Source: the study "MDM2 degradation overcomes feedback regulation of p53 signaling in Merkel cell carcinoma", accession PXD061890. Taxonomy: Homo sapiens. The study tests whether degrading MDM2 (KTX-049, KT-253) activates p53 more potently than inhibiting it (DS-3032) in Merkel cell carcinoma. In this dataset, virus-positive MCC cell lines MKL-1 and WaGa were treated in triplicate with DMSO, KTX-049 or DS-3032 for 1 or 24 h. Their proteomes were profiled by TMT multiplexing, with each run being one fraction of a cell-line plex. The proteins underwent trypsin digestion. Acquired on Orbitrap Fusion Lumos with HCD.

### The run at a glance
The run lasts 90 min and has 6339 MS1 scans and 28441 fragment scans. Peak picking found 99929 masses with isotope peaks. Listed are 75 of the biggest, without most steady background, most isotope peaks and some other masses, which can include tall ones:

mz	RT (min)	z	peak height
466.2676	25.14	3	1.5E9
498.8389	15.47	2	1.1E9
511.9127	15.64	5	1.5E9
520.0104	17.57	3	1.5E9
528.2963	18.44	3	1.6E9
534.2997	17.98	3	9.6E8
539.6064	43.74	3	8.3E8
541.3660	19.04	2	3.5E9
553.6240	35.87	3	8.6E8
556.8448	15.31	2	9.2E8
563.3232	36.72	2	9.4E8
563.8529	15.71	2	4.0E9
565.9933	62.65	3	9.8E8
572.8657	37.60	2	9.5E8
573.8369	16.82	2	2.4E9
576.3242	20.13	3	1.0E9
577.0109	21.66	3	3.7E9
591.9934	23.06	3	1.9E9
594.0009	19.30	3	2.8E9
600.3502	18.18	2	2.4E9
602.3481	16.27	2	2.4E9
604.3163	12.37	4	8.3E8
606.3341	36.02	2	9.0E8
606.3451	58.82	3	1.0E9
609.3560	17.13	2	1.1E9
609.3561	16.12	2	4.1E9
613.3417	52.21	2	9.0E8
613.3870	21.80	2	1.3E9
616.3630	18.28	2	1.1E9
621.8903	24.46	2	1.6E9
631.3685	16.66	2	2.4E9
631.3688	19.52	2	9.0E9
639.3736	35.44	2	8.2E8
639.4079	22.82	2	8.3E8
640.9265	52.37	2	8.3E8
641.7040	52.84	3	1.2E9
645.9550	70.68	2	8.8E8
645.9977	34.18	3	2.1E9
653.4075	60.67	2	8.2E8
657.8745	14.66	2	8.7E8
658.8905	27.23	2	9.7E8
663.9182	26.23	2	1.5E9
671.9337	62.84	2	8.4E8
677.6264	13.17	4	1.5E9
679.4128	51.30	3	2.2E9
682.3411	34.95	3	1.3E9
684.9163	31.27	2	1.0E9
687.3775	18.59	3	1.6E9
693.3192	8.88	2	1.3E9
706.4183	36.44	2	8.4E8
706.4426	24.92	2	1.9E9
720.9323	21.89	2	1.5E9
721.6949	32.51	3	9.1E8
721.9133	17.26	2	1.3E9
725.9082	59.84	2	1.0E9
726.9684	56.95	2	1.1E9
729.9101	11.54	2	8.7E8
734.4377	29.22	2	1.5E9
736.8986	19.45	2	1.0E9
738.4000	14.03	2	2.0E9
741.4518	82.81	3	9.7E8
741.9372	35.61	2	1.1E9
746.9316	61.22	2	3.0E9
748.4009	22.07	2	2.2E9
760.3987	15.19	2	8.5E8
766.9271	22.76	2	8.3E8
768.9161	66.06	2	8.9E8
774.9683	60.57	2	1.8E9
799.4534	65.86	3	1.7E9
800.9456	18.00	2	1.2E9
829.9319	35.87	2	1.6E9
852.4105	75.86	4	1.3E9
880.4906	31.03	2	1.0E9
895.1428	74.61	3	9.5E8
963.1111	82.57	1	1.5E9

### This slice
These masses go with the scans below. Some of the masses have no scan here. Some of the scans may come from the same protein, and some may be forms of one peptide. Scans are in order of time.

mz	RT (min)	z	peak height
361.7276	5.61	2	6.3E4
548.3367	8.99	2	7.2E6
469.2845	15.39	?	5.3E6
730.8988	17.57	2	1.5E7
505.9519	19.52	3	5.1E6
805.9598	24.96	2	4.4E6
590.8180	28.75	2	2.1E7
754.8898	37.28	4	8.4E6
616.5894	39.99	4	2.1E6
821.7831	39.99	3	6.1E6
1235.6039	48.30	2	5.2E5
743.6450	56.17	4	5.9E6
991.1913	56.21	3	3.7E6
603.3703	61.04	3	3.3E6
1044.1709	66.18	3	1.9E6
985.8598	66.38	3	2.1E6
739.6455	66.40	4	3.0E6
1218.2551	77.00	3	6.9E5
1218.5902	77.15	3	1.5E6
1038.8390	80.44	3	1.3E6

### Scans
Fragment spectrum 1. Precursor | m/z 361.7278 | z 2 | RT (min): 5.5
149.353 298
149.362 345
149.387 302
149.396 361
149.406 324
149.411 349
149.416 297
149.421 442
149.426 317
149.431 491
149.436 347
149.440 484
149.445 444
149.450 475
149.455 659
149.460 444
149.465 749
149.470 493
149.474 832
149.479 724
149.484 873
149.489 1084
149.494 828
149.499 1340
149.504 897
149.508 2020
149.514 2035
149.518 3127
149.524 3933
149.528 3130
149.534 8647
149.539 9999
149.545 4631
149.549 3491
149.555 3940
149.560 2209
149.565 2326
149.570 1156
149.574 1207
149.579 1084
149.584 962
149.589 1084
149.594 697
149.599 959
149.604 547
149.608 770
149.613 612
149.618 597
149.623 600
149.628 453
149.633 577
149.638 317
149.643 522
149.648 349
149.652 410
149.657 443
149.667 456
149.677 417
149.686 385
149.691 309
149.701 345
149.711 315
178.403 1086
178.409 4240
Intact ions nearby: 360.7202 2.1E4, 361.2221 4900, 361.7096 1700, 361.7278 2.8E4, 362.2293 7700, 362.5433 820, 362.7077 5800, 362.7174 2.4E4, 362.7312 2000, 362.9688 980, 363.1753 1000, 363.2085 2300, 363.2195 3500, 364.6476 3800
Peak assignments: -
Best candidate: unassigned

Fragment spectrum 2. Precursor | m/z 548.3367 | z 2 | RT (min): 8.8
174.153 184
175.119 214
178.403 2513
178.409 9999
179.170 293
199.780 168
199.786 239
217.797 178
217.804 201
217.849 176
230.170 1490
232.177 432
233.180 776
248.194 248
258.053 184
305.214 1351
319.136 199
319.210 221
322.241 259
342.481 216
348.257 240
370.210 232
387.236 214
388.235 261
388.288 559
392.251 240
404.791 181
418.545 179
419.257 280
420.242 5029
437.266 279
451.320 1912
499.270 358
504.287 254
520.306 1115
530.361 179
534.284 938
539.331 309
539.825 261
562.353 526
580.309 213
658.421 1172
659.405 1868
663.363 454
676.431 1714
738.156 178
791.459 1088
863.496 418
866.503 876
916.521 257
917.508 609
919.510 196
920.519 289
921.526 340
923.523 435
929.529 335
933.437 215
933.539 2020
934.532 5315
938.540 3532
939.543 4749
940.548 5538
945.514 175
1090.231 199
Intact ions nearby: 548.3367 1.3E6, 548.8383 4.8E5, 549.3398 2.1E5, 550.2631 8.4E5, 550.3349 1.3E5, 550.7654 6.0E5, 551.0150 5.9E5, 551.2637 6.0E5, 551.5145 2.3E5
Peak assignments: -
Best candidate: no confident match

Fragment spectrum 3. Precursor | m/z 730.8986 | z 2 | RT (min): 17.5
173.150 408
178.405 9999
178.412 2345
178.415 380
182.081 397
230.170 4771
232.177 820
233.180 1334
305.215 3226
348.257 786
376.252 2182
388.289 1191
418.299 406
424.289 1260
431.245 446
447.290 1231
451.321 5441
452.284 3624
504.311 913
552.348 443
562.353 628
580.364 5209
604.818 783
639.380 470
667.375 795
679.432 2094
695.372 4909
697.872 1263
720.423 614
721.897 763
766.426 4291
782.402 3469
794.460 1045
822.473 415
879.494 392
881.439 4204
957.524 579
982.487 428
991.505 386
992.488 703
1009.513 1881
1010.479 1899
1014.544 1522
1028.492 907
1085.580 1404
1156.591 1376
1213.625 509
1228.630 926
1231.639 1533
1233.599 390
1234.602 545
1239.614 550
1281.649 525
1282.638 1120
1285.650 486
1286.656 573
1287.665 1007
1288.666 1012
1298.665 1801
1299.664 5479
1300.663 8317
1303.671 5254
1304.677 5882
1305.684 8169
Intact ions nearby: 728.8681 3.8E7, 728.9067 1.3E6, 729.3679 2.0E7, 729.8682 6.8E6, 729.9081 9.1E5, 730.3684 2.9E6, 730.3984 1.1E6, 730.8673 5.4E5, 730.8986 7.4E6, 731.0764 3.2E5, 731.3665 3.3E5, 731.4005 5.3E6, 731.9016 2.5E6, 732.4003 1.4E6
Peak assignments:
451.321,y1
580.364,y2
766.426,y4
1009.513,y6
452.284,b1
695.372,b3
881.439,b5
1010.479,b6
562.353,y2-H2O
991.505,y6-H2O
992.488,y6-NH3
424.289,a1
552.348,a2
667.375,a3
982.487,a6
721.897,prec-H2O 2+
305.215,intact tag
Best candidate: (tmtpro)-FQDADEK(tmtpro) (confidence 0.90)

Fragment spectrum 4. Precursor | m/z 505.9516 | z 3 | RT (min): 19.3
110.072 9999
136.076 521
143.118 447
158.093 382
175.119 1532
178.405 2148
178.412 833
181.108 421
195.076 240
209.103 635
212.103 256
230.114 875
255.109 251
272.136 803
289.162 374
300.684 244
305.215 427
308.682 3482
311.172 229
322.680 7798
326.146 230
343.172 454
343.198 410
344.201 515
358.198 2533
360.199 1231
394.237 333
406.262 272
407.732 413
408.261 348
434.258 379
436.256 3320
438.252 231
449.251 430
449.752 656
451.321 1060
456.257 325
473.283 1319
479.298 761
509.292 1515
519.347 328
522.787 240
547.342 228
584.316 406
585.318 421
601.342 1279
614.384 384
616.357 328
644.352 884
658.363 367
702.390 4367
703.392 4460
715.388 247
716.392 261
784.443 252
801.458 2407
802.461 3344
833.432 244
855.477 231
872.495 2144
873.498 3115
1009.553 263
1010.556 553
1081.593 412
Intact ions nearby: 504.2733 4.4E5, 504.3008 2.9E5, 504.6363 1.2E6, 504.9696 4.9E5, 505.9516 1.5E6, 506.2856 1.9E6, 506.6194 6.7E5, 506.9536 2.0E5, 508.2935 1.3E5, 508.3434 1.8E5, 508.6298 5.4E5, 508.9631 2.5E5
Peak assignments: -
Best candidate: no peptide assigned

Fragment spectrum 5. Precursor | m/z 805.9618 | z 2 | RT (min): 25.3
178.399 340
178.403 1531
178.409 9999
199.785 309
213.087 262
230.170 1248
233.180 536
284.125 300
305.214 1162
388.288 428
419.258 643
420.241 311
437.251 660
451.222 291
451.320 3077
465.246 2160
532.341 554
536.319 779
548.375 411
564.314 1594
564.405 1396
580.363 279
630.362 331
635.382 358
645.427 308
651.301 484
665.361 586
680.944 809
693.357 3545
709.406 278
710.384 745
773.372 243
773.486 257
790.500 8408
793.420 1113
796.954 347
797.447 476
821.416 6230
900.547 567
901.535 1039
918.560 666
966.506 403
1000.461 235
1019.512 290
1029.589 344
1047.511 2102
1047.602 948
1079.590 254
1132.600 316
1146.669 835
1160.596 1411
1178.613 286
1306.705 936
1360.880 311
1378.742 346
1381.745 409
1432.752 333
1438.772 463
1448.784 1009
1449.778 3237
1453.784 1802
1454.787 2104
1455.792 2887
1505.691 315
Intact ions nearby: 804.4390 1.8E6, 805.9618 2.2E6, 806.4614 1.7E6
Peak assignments:
451.320,y1
564.405,y2
790.500,y4
918.560,y5
1047.602,y6
1146.669,y7
465.246,b1
564.314,b2
693.357,b3
821.416,b4
1047.511,b6
1160.596,b7
900.547,y5-H2O
901.535,y5-NH3
1029.589,y6-H2O
437.251,a1
536.319,a2
665.361,a3
793.420,a4
1019.512,a6
1132.600,a7
796.954,prec-H2O 2+
797.447,prec-NH3 2+
305.214,intact tag
Best candidate: (tmtpro)-C(cam)VEQPELK(tmtpro) (confidence 0.90)

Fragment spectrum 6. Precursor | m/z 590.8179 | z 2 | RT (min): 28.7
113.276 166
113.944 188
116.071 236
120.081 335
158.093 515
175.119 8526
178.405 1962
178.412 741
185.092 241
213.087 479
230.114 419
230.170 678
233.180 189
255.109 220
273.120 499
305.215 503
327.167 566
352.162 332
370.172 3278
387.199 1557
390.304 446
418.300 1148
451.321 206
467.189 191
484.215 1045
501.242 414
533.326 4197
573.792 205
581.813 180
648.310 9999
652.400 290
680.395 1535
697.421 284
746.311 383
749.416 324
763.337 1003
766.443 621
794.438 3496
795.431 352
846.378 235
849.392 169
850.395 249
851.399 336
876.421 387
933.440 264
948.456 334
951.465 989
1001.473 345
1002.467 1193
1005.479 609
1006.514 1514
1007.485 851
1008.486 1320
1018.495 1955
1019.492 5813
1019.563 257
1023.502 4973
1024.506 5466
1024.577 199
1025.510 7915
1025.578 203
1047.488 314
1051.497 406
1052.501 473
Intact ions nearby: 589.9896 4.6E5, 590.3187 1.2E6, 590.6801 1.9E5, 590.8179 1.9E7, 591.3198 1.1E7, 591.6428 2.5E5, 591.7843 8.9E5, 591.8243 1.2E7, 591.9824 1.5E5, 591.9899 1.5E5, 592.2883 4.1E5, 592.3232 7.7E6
Peak assignments:
175.119,y1
387.199,y3
501.242,y4
648.310,y5
763.337,y6
418.300,b1
533.326,b2
680.395,b3
794.438,b4
1006.514,b6
158.093,y1-NH3
273.120,y2-NH3
370.172,y3-NH3
484.215,y4-NH3
746.311,y6-NH3
390.304,a1
652.400,a3
766.443,a4
581.813,prec-H2O 2+
185.092,int. PD-CO
213.087,int. PD
120.081,F immonium
305.215,intact tag
Best candidate: (tmtpro)-LDFNPDR (confidence 0.99)

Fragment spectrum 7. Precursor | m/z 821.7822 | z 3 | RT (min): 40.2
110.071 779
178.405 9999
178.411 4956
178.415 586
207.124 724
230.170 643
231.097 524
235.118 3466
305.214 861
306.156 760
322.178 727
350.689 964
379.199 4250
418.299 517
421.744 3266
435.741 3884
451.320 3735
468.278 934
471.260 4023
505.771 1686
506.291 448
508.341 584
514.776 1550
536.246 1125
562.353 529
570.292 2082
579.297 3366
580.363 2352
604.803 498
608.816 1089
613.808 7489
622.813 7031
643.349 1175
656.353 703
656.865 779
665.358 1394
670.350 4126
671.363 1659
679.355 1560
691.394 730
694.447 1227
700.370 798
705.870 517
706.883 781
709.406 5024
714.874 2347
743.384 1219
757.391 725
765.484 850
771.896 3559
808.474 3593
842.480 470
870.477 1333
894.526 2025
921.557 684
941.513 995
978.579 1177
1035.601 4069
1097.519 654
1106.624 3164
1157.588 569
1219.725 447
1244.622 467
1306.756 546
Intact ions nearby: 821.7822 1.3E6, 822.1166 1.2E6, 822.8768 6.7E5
Peak assignments:
451.320,y1
580.363,y2
709.406,y3
808.474,y4
921.557,y5
978.579,y6
1035.601,y7
1219.725,y9
1306.756,y10
506.291,b2
643.349,b3
322.178,b3 2+
700.370,b4
350.689,b4 2+
757.391,b5
379.199,b5 2+
870.477,b6
435.741,b6 2+
941.513,b7
471.260,b7 2+
514.776,b8 2+
1157.588,b9
579.297,b9 2+
1244.622,b10
622.813,b10 2+
679.355,b11 2+
714.874,b12 2+
743.384,b13 2+
771.896,b14 2+
562.353,y2-H2O
691.394,y3-H2O
505.771,b8-H2O 2+
570.292,b9-H2O 2+
613.808,b10-H2O 2+
670.350,b11-H2O 2+
705.870,b12-H2O 2+
842.480,a6
110.071,H immonium
305.214,intact tag
Best candidate: (tmtpro)-SNHGGIASESLAGGLVEEK(tmtpro) (confidence 0.99)

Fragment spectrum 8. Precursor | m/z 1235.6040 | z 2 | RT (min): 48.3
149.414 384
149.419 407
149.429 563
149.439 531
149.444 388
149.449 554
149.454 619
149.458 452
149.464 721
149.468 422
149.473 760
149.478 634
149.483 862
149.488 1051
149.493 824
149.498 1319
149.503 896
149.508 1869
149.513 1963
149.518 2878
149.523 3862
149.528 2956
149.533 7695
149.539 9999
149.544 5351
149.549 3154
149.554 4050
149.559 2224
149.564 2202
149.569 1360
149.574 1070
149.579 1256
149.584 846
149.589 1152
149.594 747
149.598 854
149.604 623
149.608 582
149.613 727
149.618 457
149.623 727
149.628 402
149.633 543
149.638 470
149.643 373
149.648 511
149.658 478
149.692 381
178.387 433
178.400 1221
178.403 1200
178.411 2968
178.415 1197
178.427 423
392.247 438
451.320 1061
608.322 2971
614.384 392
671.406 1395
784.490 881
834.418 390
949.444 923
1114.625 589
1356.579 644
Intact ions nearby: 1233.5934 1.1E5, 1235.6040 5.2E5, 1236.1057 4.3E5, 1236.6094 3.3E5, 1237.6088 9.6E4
Peak assignments:
451.320,y1
614.384,y2
671.406,y3
784.490,y4
1114.625,y7
392.247,b1
608.322,b3
834.418,b5
949.444,b6
1356.579,b9
Best candidate: (tmtpro)-STDPEDYEDGC(cam)ILGYK(tmtpro) (confidence 0.90)

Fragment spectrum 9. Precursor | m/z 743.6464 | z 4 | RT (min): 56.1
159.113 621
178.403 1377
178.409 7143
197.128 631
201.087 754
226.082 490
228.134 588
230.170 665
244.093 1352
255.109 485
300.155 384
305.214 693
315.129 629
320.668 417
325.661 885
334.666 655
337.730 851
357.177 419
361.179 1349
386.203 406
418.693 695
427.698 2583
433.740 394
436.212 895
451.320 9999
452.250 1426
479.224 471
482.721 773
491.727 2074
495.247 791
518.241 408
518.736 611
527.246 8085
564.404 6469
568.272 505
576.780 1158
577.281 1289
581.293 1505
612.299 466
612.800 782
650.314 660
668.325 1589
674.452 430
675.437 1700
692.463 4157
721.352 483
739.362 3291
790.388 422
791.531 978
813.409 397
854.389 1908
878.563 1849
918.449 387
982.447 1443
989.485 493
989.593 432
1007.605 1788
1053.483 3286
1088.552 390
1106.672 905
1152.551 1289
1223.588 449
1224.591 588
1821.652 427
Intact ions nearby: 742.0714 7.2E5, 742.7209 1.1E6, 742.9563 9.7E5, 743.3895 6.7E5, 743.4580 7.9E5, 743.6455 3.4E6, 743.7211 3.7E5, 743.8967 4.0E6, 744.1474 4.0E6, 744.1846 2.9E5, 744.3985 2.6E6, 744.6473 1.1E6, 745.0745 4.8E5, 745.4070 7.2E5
Peak assignments:
451.320,y1
564.404,y2
692.463,y3
791.531,y4
878.563,y5
1007.605,y6
1106.672,y7
452.250,b1
581.293,b2
668.325,b3
739.362,b4
854.389,b5
982.447,b6
1053.483,b7
1152.551,b8
1223.588,b9
674.452,y3-H2O
675.437,y3-NH3
989.593,y6-H2O
650.314,b3-H2O
721.352,b4-H2O
790.388,b5-CH4SO
918.449,b6-CH4SO
989.485,b7-CH4SO
1088.552,b8-CH4SO
201.087,int. AE
228.134,int. LN
244.093,int. DQ
300.155,int. VAE
315.129,int. ADQ
357.177,int. ELN
386.203,int. LNGT
305.214,intact tag
1224.591,b9 M+1
Best candidate: (tmtpro)-M(ox)ESADQAVAELNGTQVESVQLK(tmtpro) (confidence 0.99)

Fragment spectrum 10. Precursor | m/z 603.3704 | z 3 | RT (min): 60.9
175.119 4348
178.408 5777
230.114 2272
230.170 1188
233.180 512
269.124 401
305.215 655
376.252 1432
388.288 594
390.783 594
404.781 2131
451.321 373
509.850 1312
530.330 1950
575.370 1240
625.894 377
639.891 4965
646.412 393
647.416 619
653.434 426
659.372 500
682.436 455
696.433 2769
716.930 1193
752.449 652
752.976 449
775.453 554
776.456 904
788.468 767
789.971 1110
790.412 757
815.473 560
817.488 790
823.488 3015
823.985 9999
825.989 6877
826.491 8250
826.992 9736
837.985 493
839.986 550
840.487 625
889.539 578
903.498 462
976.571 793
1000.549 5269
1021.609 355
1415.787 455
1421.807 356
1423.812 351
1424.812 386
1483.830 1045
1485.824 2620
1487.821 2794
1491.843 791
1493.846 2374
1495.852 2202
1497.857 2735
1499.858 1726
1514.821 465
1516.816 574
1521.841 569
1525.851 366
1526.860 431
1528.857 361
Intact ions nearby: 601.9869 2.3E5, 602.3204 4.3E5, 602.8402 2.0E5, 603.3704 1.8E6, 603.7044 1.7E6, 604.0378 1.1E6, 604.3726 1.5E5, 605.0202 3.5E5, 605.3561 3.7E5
Peak assignments:
175.119,y1
530.330,y4
659.372,y5
790.412,y6
903.498,y7
1000.549,y8
716.930,y9 2+
376.252,b1
404.781,b2 2+
509.850,b4 2+
575.370,b5 2+
639.891,b6 2+
696.433,b7 2+
752.976,b8 2+
305.215,intact tag
Best candidate: (tmtpro)-AK(tmtpro)PLMELIER (confidence 0.99)

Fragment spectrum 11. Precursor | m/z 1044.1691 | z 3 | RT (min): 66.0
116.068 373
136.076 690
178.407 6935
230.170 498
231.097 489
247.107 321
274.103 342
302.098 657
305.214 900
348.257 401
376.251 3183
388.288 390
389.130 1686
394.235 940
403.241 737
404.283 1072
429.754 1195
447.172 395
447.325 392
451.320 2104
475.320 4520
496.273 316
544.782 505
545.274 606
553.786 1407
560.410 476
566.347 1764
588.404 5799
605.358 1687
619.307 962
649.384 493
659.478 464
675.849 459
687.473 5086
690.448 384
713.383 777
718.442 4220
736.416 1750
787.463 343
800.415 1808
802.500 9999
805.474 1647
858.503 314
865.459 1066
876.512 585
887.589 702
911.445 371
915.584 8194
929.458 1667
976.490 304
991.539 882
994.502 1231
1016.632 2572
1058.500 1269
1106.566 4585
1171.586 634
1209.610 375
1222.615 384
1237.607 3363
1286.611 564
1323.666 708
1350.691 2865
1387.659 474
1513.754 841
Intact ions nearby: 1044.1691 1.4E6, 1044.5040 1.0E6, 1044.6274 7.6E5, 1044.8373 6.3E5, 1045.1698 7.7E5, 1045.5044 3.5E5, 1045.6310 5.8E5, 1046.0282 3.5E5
Peak assignments:
451.320,y1
566.347,y2
713.383,y3
800.415,y4
929.458,y5
1058.500,y6
1171.586,y7
1286.611,y8
1387.659,y9
404.283,b1
605.358,b3
718.442,b4
805.474,b5
876.512,b6
991.539,b7
1106.566,b8
1237.607,b9
1350.691,b10
1513.754,b11
649.384,y3-CH4SO
736.416,y4-CH4SO
865.459,y5-CH4SO
911.445,y5-H2O
994.502,y6-CH4SO
1222.615,y8-CH4SO
1323.666,y9-CH4SO
787.463,b5-H2O
858.503,b6-H2O
690.448,a4
1209.610,a9
274.103,int. SAD
302.098,int. ADD
389.130,int. SADD
447.172,int. TETD
136.076,Y immonium
305.214,intact tag
Best candidate: (tmtpro)-VSNISADDMLYTETDLEESM(ox)DK(tmtpro) (confidence 0.99)

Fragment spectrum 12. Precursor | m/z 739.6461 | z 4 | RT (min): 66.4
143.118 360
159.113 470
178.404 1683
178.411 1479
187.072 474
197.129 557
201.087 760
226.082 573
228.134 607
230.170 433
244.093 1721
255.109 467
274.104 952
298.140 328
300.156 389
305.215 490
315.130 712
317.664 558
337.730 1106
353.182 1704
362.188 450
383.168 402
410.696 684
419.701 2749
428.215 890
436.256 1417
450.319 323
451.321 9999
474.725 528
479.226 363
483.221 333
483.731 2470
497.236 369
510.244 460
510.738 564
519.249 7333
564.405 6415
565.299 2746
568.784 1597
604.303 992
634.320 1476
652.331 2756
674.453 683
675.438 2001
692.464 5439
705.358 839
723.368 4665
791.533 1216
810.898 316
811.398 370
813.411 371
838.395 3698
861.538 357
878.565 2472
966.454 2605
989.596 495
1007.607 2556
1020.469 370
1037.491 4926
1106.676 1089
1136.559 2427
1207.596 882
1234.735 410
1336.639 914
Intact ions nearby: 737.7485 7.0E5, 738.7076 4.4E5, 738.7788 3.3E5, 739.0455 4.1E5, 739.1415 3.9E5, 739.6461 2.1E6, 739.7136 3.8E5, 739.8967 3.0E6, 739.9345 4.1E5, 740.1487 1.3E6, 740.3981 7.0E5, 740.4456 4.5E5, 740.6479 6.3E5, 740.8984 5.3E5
Compared with scan 9, this peptide measures about 16.00 Da lighter. Shared peaks include scan 9's y1, y2, y3, y4, y5, y6 and y7. Shifted by that mass: that scan's b1 to 436.256, b2 to 565.299, b3 to 652.331, b4 to 723.368, b5 to 838.395.
Peak assignments:
451.321,y1
564.405,y2
692.464,y3
791.533,y4
878.565,y5
1007.607,y6
1106.676,y7
1234.735,y8
436.256,b1
565.299,b2
652.331,b3
723.368,b4
838.395,b5
966.454,b6
1037.491,b7
1136.559,b8
1207.596,b9
1336.639,b10
674.453,y3-H2O
675.438,y3-NH3
861.538,y5-NH3
989.596,y6-H2O
634.320,b3-H2O
705.358,b4-H2O
1020.469,b7-NH3
187.072,int. AD
201.087,int. AE
228.134,int. LN
244.093,int. DQ
274.104,int. SAD
300.156,int. VAE
315.130,int. ADQ
428.215,int. AELN
305.215,intact tag
Best candidate: (tmtpro)-MESADQAVAELNGTQVESVQLK(tmtpro) (confidence 0.99)

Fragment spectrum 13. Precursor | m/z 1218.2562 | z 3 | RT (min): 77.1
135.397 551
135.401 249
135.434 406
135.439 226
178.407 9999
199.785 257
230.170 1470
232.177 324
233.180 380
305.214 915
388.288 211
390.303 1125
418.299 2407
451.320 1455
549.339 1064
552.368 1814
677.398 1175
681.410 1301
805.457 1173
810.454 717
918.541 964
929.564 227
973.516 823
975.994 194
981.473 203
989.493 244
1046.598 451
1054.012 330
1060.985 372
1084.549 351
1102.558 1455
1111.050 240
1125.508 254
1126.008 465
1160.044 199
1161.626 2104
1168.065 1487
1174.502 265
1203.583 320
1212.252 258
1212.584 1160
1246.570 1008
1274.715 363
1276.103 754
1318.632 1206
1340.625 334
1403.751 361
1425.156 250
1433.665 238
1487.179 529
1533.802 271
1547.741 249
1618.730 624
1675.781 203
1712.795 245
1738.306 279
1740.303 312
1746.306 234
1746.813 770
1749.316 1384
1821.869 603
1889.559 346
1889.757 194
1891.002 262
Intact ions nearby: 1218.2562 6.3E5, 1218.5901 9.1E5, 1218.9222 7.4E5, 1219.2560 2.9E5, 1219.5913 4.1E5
Peak assignments:
451.320,y1
552.368,y2
681.410,y3
810.454,y4
973.516,y5
1102.558,y6
1318.632,y8
1433.665,y9
1675.781,y11
1060.985,y14 2+
1125.508,y15 2+
1246.570,y17 2+
418.299,b1
549.339,b2
677.398,b3
805.457,b4
918.541,b5
1046.598,b6
1161.626,b7
1274.715,b8
1403.751,b9
989.493,b13 2+
1054.012,b14 2+
1168.065,b16 2+
1276.103,b18 2+
1340.625,b19 2+
1084.549,y6-H2O
390.303,a1
1212.252,prec-H2O 3+
1212.584,prec-NH3 3+
305.214,intact tag
1126.008,y15 2+ M+1
Best candidate: (tmtpro)-LMQQLQDLEEC(cam)REELDTDEYEETK(tmtpro) (confidence 0.99)

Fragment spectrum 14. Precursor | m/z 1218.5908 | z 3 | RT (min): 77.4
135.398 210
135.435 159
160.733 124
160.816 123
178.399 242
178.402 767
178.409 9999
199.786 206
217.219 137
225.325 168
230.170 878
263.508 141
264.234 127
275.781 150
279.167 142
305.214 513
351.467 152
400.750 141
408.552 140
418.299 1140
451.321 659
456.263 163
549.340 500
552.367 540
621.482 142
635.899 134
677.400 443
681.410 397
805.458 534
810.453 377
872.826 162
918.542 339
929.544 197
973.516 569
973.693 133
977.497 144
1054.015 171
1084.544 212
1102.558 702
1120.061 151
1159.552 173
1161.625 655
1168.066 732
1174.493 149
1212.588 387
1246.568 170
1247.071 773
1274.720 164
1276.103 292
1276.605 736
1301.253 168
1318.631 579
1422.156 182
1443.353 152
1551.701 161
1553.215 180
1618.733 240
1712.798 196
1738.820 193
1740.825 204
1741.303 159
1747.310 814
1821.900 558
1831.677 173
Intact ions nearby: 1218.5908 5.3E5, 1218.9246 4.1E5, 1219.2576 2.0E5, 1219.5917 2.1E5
Peak assignments:
451.321,y1
552.367,y2
681.410,y3
810.453,y4
973.516,y5
1102.558,y6
1318.631,y8
1246.568,y17 2+
418.299,b1
549.340,b2
677.400,b3
805.458,b4
918.542,b5
1161.625,b7
1274.720,b8
1054.015,b14 2+
1168.066,b16 2+
1276.103,b18 2+
1422.156,b20 2+
1084.544,y6-H2O
1159.552,b16-NH3 2+
1212.588,prec-NH3 3+
305.214,intact tag
1247.071,y17 2+ M+1
1276.605,b18 2+ M+1
Best candidate: (tmtpro)-LMQQLQDLEEC(cam)REELDTDEYEETK(tmtpro) at M+1 (confidence 0.99)

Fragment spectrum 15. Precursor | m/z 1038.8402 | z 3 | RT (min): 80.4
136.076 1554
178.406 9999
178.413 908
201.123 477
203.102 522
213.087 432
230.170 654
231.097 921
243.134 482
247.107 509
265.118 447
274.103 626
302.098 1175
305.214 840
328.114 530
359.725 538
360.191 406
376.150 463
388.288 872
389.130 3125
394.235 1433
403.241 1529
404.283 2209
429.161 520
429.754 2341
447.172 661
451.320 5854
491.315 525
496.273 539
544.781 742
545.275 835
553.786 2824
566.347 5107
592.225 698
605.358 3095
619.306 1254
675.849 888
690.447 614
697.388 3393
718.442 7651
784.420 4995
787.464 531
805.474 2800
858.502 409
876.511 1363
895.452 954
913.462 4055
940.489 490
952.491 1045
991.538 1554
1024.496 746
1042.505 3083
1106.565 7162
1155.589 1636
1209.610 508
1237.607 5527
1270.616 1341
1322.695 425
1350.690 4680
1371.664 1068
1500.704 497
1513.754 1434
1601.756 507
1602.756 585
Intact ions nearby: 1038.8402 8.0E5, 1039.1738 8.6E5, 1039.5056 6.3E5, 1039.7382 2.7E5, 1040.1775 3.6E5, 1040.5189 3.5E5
Against scan 11, the neutral mass is about 15.99 Da lighter. The peaks in common include that scan's b6, b7, b8, b9, b10, b11, y1 and y2. Shifted by that mass: that scan's y3 to 697.388, y4 to 784.420, y5 to 913.462, y6 to 1042.505, y7 to 1155.589.
Peak assignments:
451.320,y1
566.347,y2
697.388,y3
784.420,y4
913.462,y5
1042.505,y6
1155.589,y7
1270.616,y8
1371.664,y9
1500.704,y10
1601.756,y11
404.283,b1
491.315,b2
605.358,b3
718.442,b4
805.474,b5
876.511,b6
991.538,b7
1106.565,b8
1237.607,b9
1350.690,b10
1513.754,b11
895.452,y5-H2O
1024.496,y6-H2O
787.464,b5-H2O
858.502,b6-H2O
690.447,a4
1209.610,a9
1322.695,a10
201.123,int. IS
203.102,int. TE-CO
213.087,int. TE-H2O
231.097,int. TE
243.134,int. LE
247.107,int. YT-H2O
265.118,int. YT
274.103,int. SAD
302.098,int. ADD
389.130,int. SADD
447.172,int. TETD
136.076,Y immonium
305.214,intact tag
1602.756,y11 M+1
Best candidate: (tmtpro)-VSNISADDMLYTETDLEESMDK(tmtpro) (confidence 0.99)

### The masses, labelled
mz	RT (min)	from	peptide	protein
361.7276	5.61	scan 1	not assigned	-
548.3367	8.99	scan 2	not assigned	-
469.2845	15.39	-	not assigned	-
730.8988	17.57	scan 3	(tmtpro)-FQDADEK(tmtpro)	ECE1
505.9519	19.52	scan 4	not assigned	-
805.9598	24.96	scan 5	(tmtpro)-C(cam)VEQPELK(tmtpro)	SORT1
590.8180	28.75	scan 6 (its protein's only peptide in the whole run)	(tmtpro)-LDFNPDR	CYP51A1 (rests on one peptide)
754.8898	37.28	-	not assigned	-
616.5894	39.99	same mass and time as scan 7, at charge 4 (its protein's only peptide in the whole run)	(tmtpro)-SNHGGIASESLAGGLVEEK(tmtpro)	NCOA6 (rests on one peptide)
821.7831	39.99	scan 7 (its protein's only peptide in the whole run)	(tmtpro)-SNHGGIASESLAGGLVEEK(tmtpro)	NCOA6 (rests on one peptide)
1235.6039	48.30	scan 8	(tmtpro)-STDPEDYEDGC(cam)ILGYK(tmtpro)	SORT1
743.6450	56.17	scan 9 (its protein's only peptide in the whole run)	(tmtpro)-M(ox)ESADQAVAELNGTQVESVQLK(tmtpro)	NELFE (rests on one peptide)
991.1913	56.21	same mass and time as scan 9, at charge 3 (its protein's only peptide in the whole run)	(tmtpro)-M(ox)ESADQAVAELNGTQVESVQLK(tmtpro)	NELFE (rests on one peptide)
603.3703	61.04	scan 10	(tmtpro)-AK(tmtpro)PLMELIER	ECE1
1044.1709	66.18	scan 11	(tmtpro)-VSNISADDMLYTETDLEESM(ox)DK(tmtpro)	CPSF3
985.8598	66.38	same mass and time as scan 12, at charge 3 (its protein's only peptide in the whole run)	(tmtpro)-MESADQAVAELNGTQVESVQLK(tmtpro)	NELFE (rests on one peptide)
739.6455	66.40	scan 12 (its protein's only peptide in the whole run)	(tmtpro)-MESADQAVAELNGTQVESVQLK(tmtpro)	NELFE (rests on one peptide)
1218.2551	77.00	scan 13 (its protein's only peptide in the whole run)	(tmtpro)-LMQQLQDLEEC(cam)REELDTDEYEETK(tmtpro)	LZIC (rests on one peptide)
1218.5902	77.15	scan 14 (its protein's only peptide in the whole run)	(tmtpro)-LMQQLQDLEEC(cam)REELDTDEYEETK(tmtpro) at M+1	LZIC (rests on one peptide)
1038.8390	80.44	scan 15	(tmtpro)-VSNISADDMLYTETDLEESMDK(tmtpro)	CPSF3

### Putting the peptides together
- Scans 3 and 10: 2 peptides of Endothelin-converting enzyme 1 (ECE1, P42892). These scans cover residues 196-205 and 410-416 of its 770 residues.
- Scans 5 and 8: 2 peptides of Sortilin (SORT1, Q99523). These scans cover residues 624-639 and 688-695 of its 831 residues.